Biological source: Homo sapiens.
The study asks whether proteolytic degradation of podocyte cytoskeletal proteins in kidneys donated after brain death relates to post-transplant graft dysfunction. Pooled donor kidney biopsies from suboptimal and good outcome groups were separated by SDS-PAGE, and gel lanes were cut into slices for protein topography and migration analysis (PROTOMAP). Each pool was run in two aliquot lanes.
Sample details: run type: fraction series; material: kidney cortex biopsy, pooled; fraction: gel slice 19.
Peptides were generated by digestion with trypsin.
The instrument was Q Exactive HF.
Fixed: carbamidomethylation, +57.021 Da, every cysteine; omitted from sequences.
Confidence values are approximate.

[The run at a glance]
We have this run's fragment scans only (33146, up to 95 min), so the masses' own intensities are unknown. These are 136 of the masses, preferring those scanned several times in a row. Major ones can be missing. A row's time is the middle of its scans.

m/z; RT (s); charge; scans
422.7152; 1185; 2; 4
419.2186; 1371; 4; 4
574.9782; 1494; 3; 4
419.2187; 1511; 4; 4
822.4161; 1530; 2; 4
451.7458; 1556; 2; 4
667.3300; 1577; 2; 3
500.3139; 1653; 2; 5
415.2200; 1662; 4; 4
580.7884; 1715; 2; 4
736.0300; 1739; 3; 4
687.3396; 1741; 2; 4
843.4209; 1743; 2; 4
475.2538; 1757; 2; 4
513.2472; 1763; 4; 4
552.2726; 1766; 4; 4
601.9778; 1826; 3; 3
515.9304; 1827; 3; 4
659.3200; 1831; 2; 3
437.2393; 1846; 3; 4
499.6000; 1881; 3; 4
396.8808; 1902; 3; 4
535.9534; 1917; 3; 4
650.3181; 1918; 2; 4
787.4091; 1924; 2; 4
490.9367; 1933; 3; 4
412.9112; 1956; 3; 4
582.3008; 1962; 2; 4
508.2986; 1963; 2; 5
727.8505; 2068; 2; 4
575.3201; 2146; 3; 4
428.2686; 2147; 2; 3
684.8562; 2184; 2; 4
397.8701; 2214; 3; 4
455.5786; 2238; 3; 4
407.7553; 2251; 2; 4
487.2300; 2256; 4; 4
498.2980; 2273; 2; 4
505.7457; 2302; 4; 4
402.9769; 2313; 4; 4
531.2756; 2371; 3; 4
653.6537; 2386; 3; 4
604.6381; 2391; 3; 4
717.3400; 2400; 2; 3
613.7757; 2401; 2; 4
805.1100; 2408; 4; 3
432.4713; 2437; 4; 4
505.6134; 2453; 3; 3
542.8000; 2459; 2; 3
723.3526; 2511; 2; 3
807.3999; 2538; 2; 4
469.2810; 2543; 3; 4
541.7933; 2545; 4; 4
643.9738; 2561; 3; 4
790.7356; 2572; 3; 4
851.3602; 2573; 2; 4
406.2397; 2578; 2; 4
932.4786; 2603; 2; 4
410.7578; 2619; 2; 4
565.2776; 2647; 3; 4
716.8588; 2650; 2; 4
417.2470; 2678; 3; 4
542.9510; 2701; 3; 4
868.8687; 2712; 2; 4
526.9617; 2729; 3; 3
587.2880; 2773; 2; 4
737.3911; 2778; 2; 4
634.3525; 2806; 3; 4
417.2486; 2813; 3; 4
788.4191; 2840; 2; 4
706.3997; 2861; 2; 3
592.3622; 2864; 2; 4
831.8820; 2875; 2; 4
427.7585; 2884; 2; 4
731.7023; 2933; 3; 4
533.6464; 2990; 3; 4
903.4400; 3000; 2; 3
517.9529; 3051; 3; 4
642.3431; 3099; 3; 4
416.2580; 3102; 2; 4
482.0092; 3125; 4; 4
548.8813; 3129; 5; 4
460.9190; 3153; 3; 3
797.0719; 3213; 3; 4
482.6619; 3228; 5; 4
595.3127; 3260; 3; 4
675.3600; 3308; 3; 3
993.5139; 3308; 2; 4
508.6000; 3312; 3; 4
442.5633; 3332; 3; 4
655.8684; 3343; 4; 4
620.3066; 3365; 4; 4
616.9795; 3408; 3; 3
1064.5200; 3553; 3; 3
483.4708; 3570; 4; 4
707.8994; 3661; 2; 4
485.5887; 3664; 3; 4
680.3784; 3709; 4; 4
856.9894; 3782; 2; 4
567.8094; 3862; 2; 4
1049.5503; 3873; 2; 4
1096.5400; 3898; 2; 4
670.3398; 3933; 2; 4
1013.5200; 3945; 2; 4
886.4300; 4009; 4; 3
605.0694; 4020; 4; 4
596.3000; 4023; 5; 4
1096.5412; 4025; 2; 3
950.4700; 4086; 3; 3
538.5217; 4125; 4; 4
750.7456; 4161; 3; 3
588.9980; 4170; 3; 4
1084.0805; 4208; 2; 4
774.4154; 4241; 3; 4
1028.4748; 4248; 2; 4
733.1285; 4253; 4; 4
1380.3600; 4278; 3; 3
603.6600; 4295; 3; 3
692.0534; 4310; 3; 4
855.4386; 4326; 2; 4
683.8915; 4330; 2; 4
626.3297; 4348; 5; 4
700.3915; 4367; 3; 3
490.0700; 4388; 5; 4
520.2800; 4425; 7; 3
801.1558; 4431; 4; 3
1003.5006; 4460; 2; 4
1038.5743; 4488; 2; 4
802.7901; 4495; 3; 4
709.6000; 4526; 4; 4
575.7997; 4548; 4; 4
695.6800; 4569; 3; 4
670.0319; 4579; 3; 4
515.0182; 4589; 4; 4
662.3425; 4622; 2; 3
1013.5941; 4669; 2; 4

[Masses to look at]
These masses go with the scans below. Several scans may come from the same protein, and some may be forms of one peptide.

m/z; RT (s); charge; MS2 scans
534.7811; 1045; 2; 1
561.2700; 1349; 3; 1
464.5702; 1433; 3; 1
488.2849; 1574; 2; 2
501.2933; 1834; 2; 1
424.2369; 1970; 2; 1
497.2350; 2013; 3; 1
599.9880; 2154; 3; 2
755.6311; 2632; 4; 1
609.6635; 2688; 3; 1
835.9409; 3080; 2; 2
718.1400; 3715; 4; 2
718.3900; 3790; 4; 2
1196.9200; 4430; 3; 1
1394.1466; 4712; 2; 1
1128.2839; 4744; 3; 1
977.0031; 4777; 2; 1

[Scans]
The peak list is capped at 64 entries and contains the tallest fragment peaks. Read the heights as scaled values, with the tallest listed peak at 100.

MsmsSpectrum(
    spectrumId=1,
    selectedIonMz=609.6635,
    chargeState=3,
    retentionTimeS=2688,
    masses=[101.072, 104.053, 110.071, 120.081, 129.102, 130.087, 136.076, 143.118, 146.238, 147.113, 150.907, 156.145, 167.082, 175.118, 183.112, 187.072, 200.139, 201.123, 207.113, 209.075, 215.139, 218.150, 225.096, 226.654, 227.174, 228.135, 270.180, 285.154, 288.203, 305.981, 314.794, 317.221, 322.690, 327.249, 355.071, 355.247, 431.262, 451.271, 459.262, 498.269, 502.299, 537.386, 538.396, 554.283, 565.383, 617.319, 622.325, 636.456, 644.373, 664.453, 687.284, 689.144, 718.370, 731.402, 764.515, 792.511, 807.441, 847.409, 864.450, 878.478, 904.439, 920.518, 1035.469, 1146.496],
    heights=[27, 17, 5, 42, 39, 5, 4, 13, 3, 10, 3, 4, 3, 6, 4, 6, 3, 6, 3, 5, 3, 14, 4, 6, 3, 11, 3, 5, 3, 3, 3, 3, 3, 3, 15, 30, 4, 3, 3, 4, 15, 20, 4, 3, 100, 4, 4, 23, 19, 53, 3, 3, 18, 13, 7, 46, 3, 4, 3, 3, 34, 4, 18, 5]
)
Fragment matches: 101.072 Q immonium | 104.053 M immonium | 120.081 b2-NH3^2+ | 129.102 y1-H2O | 130.087 y1-NH3 | 147.113 y1 | 187.072 internal GE | 200.139 y2-H2O | 201.123 y2-NH3 | 218.150 y2 | 226.654 b4^2+ | 228.135 internal VQ | 285.154 internal ANV | 317.221 y3 | 327.249 a3 | 355.247 b3 | 431.262 y4 | 502.299 y5 | 537.386 a5 | 565.383 b5 | 617.319 y6 | 636.456 a6 | 664.453 b6 | 718.370 y7 | 764.515 a7 | 792.511 b7 | 847.409 y8 | 904.439 y9 | 1035.469 y10 | 1146.496 y11-NH3
Interpretation: RVVPLVQMGETDANVAK (confident)

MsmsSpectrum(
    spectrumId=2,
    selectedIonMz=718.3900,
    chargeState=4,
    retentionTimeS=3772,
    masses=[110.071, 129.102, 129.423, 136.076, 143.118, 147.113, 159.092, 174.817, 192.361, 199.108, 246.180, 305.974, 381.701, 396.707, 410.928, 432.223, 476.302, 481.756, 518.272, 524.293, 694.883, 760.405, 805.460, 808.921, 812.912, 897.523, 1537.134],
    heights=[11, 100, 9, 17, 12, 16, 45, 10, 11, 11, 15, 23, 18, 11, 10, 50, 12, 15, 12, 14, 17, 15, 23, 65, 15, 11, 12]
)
Fragment matches: 110.071 H immonium | 129.102 y1-H2O | 136.076 Y immonium | 147.113 y1 | 159.092 W immonium | 199.108 b2 | 246.180 y2 | 396.707 b7^2+ | 432.223 b8^2+ | 481.756 b9^2+ | 805.460 y6 | 812.912 y14^2+
Interpretation: TPDKVNHAVLAVGYGEKN(deam)GIPYWIVK picked at isotope +1 (likely) / TPDKVNHAVLAVGYGEKNGIPYWIVK picked at isotope +2 (unlikely)

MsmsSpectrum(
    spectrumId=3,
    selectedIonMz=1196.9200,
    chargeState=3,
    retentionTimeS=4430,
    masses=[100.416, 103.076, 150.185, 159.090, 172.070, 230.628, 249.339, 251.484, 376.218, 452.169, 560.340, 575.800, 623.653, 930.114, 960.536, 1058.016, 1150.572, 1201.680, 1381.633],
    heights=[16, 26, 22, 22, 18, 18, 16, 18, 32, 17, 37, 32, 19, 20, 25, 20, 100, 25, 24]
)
Fragment matches: 159.090 W immonium | 172.070 b2 | 376.218 y4 | 560.340 y6 | 960.536 y10 | 1201.680 y13
Interpretation: GNFVSPVKNQGACGSCWTFSTTGALESAIAIATGK picked at isotope +1 (possible)

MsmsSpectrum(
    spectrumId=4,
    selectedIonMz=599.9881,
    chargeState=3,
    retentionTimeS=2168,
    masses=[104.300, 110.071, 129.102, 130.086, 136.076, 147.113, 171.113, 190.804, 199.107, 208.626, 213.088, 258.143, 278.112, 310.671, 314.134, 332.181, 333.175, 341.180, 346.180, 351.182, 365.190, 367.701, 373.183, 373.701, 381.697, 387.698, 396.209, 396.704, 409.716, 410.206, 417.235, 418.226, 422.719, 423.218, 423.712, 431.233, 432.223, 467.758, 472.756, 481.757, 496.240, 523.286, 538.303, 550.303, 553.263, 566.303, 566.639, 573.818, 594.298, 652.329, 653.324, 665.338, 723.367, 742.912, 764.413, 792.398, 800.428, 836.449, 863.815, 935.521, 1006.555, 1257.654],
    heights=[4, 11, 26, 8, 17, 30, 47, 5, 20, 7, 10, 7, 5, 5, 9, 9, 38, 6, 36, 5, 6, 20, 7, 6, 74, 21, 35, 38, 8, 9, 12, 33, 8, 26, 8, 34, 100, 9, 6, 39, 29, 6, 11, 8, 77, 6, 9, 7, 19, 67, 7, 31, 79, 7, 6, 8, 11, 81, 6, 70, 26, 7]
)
Fragment matches: 110.071 H immonium | 129.102 y1-H2O | 130.086 y1-NH3 | 136.076 Y immonium | 147.113 y1 | 171.113 a2 | 199.107 b2 | 213.088 internal PD | 258.143 y2-H2O | 278.112 internal GYG | 314.134 b3 | 333.175 y3 | 341.180 internal PDK | 387.698 b7-H2O^2+ | 396.704 b7^2+ | 423.218 b8-H2O^2+ | 423.712 b8-NH3^2+ | 432.223 b8^2+ | 472.756 b9-H2O^2+ | 481.757 b9^2+ | 496.240 y4 | 523.286 b5-H2O | 538.303 b10^2+ | 553.263 y5 | 566.303 y16^3+ | 566.639 y16^3+ isotope | 573.818 b11^2+ | 652.329 y6 | 723.367 y7 | 742.912 y14^2+ | 792.398 b7 | 800.428 y15^2+ | 836.449 y8 | 935.521 y9 | 1006.555 y10 | 1257.654 y12
Interpretation: TPDKVNHAVLAVGYGEK (confident)

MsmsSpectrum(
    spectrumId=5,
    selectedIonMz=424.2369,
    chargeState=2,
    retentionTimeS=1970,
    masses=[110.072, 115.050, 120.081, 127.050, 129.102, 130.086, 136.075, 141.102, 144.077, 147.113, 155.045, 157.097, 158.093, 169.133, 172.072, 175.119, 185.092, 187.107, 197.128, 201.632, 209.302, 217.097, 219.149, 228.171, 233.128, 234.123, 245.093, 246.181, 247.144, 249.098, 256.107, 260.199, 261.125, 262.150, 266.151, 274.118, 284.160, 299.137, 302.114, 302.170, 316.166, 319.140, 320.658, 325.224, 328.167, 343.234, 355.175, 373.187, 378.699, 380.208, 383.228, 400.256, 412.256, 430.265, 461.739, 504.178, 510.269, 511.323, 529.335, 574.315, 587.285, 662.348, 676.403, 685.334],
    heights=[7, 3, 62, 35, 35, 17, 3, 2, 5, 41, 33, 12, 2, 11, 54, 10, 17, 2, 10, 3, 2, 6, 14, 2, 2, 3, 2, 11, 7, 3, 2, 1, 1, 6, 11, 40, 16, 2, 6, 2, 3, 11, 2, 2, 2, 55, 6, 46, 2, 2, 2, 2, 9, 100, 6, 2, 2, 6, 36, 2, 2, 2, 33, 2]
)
Fragment matches: 120.081 F immonium | 129.102 y1-H2O | 130.086 y1-NH3 | 144.077 a2 | 147.113 y1 | 155.045 b2-NH3 | 157.097 internal SP-CO | 169.133 internal PV-CO | 172.072 b2 | 185.092 internal SP | 187.107 internal VS | 197.128 internal PV | 219.149 internal FV-CO | 228.171 y2-H2O | 246.181 y2 | 247.144 internal FV | 266.151 internal VSP-H2O | 284.160 internal VSP | 302.114 b3-NH3 | 319.140 b3 | 325.224 y3-H2O | 343.234 y3 | 383.228 internal VSPV | 412.256 y4-H2O | 430.265 y4 | 511.323 y5-H2O | 529.335 y5 | 676.403 y6
Interpretation: GNFVSPVK (confident)

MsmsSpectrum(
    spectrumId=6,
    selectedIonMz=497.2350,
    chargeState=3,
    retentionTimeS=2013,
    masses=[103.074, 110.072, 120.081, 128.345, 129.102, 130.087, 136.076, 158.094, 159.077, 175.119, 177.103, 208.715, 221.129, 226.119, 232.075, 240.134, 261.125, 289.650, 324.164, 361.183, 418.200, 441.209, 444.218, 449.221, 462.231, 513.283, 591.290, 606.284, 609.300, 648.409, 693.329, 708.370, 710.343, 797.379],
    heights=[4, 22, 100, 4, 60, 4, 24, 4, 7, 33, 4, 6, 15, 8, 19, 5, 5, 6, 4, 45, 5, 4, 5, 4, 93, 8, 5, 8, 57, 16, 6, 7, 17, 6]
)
Fragment matches: 120.081 F immonium | 158.094 y1-NH3 | 159.077 b2 | 175.119 y1 | 361.183 y3 | 441.209 b9^2+ | 444.218 y4-H2O | 462.231 y4 | 591.290 y5-H2O | 606.284 b6 | 609.300 y5 | 710.343 y6 | 797.379 y7
Interpretation: TGDKGFSSTFTGER (confident)

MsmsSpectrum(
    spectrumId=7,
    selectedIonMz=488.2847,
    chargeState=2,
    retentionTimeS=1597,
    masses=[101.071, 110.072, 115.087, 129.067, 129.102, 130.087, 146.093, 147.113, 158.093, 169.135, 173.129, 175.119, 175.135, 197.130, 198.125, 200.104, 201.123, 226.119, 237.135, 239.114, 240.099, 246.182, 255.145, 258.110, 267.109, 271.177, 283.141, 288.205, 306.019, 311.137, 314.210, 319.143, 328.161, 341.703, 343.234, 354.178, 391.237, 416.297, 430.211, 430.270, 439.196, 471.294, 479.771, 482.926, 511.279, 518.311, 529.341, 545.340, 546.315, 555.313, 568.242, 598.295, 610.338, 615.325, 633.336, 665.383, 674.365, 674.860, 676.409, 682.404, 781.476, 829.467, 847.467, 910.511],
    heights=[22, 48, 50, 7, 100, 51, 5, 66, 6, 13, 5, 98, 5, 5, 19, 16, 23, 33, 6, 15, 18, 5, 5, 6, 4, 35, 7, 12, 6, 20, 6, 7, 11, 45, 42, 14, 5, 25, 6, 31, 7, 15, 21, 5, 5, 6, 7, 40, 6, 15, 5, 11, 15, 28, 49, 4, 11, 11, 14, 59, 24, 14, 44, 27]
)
Relative to scan 5, the neutral mass is about 128.10 Da heavier. Shared peaks include scan 5's y1, y2, y3, y4, y5 and y6.
Fragment matches: 129.102 y1-H2O | 130.087 y1-NH3 | 147.113 y1 | 246.182 y2 | 283.141 b3-NH3 | 319.143 internal GNF | 343.234 y3 | 430.211 b4-NH3 | 430.270 y4 | 479.771 parent-NH3^2+ | 529.341 y5 | 615.325 b6-H2O | 633.336 b6 | 676.409 y6 | 829.467 b8 | 847.467 y8
Interpretation: KGNFVSPVK (confident)

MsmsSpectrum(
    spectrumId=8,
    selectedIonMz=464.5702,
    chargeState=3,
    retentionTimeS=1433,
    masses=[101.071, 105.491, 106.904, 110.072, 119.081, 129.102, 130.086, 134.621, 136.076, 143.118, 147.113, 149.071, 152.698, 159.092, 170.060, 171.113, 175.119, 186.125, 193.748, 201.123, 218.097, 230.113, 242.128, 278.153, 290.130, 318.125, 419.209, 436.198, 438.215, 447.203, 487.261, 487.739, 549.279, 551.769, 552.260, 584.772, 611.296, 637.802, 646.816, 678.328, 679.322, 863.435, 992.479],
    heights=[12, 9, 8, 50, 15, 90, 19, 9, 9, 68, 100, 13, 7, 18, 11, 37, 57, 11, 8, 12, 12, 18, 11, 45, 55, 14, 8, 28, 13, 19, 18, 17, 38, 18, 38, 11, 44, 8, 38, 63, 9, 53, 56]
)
Fragment matches: 101.071 Q immonium | 143.118 a2 | 171.113 b2 | 175.119 y1 | 186.125 internal GK | 230.113 internal TQ | 318.125 y2-NH3 | 436.198 y3 | 487.739 y8-H2O^2+ | 549.279 y4 | 551.769 y9-H2O^2+ | 552.260 y9-NH3^2+ | 611.296 y10^2+ | 637.802 y11-H2O^2+ | 646.816 y11^2+ | 678.328 y5 | 863.435 y7 | 992.479 y8
Interpretation: VATQEGKEITCR (confident)

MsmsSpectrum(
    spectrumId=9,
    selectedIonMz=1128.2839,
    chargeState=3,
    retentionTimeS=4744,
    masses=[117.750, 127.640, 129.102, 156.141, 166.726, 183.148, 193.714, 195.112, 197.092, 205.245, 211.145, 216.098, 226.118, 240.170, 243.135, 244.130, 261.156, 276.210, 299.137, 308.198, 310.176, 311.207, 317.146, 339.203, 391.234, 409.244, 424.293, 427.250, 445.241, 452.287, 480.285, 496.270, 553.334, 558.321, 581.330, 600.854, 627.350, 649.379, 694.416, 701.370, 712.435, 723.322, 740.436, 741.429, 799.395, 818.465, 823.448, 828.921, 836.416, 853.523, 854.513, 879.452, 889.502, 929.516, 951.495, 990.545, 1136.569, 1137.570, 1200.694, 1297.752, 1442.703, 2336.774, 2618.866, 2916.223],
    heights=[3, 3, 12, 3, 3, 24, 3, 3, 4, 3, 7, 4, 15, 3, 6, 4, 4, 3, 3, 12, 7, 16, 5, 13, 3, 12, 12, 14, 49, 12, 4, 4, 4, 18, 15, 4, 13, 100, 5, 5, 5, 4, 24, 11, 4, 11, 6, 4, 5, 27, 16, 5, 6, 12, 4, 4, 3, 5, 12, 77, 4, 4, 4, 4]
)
Fragment matches: 129.102 y1-H2O | 183.148 internal PI-CO | 195.112 internal PP | 211.145 internal PI | 216.098 internal SQ | 226.118 b3 | 243.135 internal LE | 244.130 y3-NH3 | 261.156 y3 | 299.137 internal PSGG | 308.198 internal LPP | 311.207 a4 | 317.146 internal TSQ | 339.203 b4 | 409.244 internal PPLT | 424.293 a5 | 445.241 y5 | 452.287 b5 | 553.334 a6 | 558.321 y6 | 581.330 b6 | 600.854 y12^2+ | 627.350 internal PPLTAF | 649.379 y13^2+ | 694.416 b7 | 818.465 y8 | 823.448 b8 | 828.921 b14^2+ | 879.452 b15^2+ | 889.502 y9 | 990.545 y10 | 1200.694 y12 | 1297.752 y13
Interpretation: AGPILELEQWIDKYTSQLPPLTAFILPSGGK (confident)

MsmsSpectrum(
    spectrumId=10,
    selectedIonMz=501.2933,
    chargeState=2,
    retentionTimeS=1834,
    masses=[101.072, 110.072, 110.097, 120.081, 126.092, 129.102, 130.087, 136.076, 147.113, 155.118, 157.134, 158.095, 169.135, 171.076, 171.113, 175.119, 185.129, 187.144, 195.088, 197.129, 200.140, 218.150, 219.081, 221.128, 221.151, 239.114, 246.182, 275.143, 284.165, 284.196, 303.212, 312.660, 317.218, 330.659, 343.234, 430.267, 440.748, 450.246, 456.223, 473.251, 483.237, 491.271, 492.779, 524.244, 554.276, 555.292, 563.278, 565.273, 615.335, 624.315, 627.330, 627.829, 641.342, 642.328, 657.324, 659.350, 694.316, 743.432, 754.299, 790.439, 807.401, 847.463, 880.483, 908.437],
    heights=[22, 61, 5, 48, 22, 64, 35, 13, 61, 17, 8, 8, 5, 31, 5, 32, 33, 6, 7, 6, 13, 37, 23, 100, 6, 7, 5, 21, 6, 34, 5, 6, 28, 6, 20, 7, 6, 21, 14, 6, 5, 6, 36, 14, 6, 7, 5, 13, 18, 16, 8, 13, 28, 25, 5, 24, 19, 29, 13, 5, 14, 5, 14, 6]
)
Relative to scan 7, this peptide measures about 26.02 Da heavier. Recurring here: scan 7's y1, y2, y3, y4 and y8. Shifted by that mass: scan 7's b6 to 659.350.
Fragment matches: 120.081 F immonium | 129.102 y1-H2O | 130.087 y1-NH3 | 147.113 y1 | 155.118 b1 | 246.182 y2 | 343.234 y3 | 430.267 y4 | 456.223 b4-NH3 | 473.251 b4 | 492.779 parent-NH3^2+ | 555.292 b5-NH3 | 641.342 b6-H2O | 642.328 b6-NH3 | 659.350 b6 | 790.439 y7 | 847.463 y8
Interpretation: (+26)-KGNFVSPVK (probable)

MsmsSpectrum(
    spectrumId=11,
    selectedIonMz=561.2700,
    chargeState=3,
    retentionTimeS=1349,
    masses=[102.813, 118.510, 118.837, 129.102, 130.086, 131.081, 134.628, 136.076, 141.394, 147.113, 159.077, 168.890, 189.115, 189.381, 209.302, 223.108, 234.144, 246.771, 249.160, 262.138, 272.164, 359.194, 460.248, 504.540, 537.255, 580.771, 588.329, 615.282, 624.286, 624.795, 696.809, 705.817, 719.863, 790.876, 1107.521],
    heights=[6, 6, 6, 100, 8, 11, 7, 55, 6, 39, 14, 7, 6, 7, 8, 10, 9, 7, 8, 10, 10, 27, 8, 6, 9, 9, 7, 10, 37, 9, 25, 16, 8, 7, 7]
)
Fragment matches: 129.102 y1-H2O | 130.086 y1-NH3 | 131.081 a2 | 136.076 Y immonium | 147.113 y1 | 159.077 b2 | 262.138 y2 | 272.164 b3 | 359.194 y3 | 460.248 y4 | 537.255 y9^2+ | 580.771 y10^2+ | 588.329 y5 | 615.282 y11-H2O^2+ | 624.286 y11^2+ | 696.809 y12-H2O^2+ | 705.817 y12^2+ | 790.876 y14^2+
Interpretation: TGIYSSTSCHKTPDK (probable)

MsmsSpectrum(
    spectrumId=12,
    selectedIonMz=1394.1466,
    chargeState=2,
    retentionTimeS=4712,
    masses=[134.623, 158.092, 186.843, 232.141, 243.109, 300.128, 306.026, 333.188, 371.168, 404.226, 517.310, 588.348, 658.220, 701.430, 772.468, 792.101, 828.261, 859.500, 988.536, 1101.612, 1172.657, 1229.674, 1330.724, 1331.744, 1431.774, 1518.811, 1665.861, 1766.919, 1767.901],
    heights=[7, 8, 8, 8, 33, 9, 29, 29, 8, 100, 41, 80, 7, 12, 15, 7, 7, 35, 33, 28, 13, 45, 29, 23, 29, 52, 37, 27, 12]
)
Fragment matches: 243.109 b2 | 300.128 b3 | 371.168 b4 | 658.220 b7-NH3 | 701.430 y7 | 772.468 y8 | 859.500 y9 | 988.536 y10 | 1101.612 y11 | 1172.657 y12 | 1229.674 y13 | 1330.724 y14 | 1431.774 y15 | 1518.811 y16 | 1665.861 y17 | 1766.919 y18
Interpretation: NQGACGSCWTFSTTGALESAIAIAT(fo)GK (likely)

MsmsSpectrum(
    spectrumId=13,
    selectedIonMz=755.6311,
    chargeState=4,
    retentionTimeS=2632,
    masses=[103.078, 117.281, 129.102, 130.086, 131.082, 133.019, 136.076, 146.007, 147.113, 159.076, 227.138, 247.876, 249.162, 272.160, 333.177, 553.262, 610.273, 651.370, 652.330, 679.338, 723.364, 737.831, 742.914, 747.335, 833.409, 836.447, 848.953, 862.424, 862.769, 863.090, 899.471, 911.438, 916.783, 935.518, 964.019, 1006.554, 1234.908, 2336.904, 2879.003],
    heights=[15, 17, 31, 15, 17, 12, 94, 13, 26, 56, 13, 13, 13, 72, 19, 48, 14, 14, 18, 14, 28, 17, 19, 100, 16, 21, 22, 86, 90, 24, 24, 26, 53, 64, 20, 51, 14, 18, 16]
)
Against scan 4, the neutral mass is about 1221.55 Da heavier. Recurring here: that scan's y3, y5, y6, y7, y8, y9, y10 and y14^2+.
Fragment matches: 129.102 y1-H2O | 130.086 y1-NH3 | 131.082 a2 | 136.076 Y immonium | 147.113 y1 | 159.076 b2 | 272.160 b3 | 333.177 y3 | 553.262 y5 | 652.330 y6 | 723.364 y7 | 742.914 y14^2+ | 833.409 y23^3+ | 836.447 y8 | 848.953 y16^2+ | 862.424 y24^3+ | 899.471 y17^2+ | 916.783 y25^3+ | 935.518 y9 | 1006.554 y10
Interpretation: TGIYSSTSCHKTPDKVNHAVLAVGYGEK (confident)

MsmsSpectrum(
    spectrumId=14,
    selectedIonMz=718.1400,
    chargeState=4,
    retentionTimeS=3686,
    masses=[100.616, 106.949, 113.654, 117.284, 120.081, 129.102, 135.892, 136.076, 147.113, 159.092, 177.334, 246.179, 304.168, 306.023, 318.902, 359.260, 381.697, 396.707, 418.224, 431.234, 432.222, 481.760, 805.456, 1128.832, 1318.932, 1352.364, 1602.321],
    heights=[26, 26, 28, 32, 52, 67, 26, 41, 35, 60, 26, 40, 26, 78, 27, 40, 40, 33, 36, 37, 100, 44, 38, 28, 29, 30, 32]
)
Fragment matches: 129.102 y1-H2O | 136.076 Y immonium | 147.113 y1 | 159.092 W immonium | 246.179 y2 | 359.260 y3 | 396.707 b7^2+ | 432.222 b8^2+ | 481.760 b9^2+ | 805.456 y6
Interpretation: TPDKVNHAVLAVGYGEKN(deam)GIPYWIVK (possible) / TPDKVNHAVLAVGYGEKNGIPYWIVK picked at isotope +1 (possible)

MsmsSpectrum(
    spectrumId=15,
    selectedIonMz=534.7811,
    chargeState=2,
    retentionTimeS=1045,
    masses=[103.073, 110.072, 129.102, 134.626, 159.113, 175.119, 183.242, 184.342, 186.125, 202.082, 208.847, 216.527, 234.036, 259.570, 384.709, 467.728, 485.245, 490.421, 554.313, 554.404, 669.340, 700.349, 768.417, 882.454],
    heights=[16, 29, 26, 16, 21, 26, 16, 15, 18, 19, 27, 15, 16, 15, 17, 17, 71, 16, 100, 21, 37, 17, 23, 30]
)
Fragment matches: 110.072 H immonium | 159.113 a2 | 175.119 y1 | 202.082 internal SN | 384.709 y6^2+ | 485.245 y8^2+ | 554.313 y4 | 669.340 y5 | 768.417 y6 | 882.454 y7
Interpretation: VSNVDHNKR (confident)

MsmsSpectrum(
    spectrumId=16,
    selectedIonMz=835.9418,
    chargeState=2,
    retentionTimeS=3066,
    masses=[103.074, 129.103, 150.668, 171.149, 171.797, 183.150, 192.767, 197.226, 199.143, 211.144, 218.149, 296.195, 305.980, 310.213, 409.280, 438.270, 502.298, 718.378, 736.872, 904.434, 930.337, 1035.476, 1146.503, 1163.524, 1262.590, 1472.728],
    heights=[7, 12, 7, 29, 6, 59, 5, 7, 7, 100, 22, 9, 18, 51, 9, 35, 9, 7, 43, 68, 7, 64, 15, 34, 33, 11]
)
Relative to scan 1, the neutral mass is about 156.10 Da lighter. Shared peaks include scan 1's y2, y5, y7, y9 and y10. Shifted by that mass: that scan's b3 to 199.143 (b2 here), b5 to 409.280 (b4 here).
Fragment matches: 129.103 y1-H2O | 171.149 a2 | 183.150 internal PL-CO | 199.143 b2 | 211.144 internal PL | 218.149 y2 | 296.195 b3 | 310.213 internal VPL | 409.280 b4 | 438.270 internal PLVQ | 502.298 y5 | 718.378 y7 | 736.872 y14^2+ | 904.434 y9 | 1035.476 y10 | 1146.503 y11-NH3 | 1163.524 y11 | 1262.590 y12 | 1472.728 y14
Interpretation: VVPLVQMGETDANVAK (confident)

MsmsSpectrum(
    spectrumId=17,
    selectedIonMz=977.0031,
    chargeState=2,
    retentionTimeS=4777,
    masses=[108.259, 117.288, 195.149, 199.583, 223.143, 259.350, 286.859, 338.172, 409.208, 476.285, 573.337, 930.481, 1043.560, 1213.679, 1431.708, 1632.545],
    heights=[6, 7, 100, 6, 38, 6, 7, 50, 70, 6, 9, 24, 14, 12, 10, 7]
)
Fragment matches: 409.208 y3 | 476.285 b4 | 930.481 y7 | 1431.708 b11
Interpretation: KFVTQQQYRDHLFDK (probable)

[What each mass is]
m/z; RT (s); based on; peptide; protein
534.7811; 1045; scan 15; VSNVDHNKR; MRPL2
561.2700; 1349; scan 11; TGIYSSTSCHKTPDK; CTSH
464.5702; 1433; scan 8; VATQEGKEITCR; GGCT
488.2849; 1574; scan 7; KGNFVSPVK; CTSH
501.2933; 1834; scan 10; (+26)-KGNFVSPVK; CTSH
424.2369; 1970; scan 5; GNFVSPVK; CTSH
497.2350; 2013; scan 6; TGDKGFSSTFTGER; MMAB
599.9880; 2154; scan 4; TPDKVNHAVLAVGYGEK; CTSH
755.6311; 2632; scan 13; TGIYSSTSCHKTPDKVNHAVLAVGYGEK; CTSH
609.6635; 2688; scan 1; RVVPLVQMGETDANVAK; MMAB
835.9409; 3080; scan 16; VVPLVQMGETDANVAK; MMAB
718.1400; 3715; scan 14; TPDKVNHAVLAVGYGEKN(deam)GIPYWIVK (uncertain); CTSH
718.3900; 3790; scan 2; TPDKVNHAVLAVGYGEKN(deam)GIPYWIVK picked at isotope +1 (uncertain); CTSH
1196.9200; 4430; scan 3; GNFVSPVKNQGACGSCWTFSTTGALESAIAIATGK picked at isotope +1 (uncertain); CTSH, if the peptide is right
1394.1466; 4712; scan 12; NQGACGSCWTFSTTGALESAIAIAT(fo)GK (uncertain); CTSH, if the peptide is right
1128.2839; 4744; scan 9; AGPILELEQWIDKYTSQLPPLTAFILPSGGK; MMAB
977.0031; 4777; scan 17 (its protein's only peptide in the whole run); KFVTQQQYRDHLFDK; ZNF451 (rests on one peptide)

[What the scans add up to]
- Scans 1, 6, 9 and 16: 4 peptides of Corrinoid adenosyltransferase MMAB (MMAB, Q96EY8). These scans cover residues 62-75, 147-177 and 195-211 of its 250 residues.
- Scans 2, 4, 5, 7, 10, 11, 13 and 14: 6 peptides of Pro-cathepsin H (CTSH, P09668). These scans cover residues 125-133 and 264-300 of its 335 residues. Scans 3 and 12 may belong here too.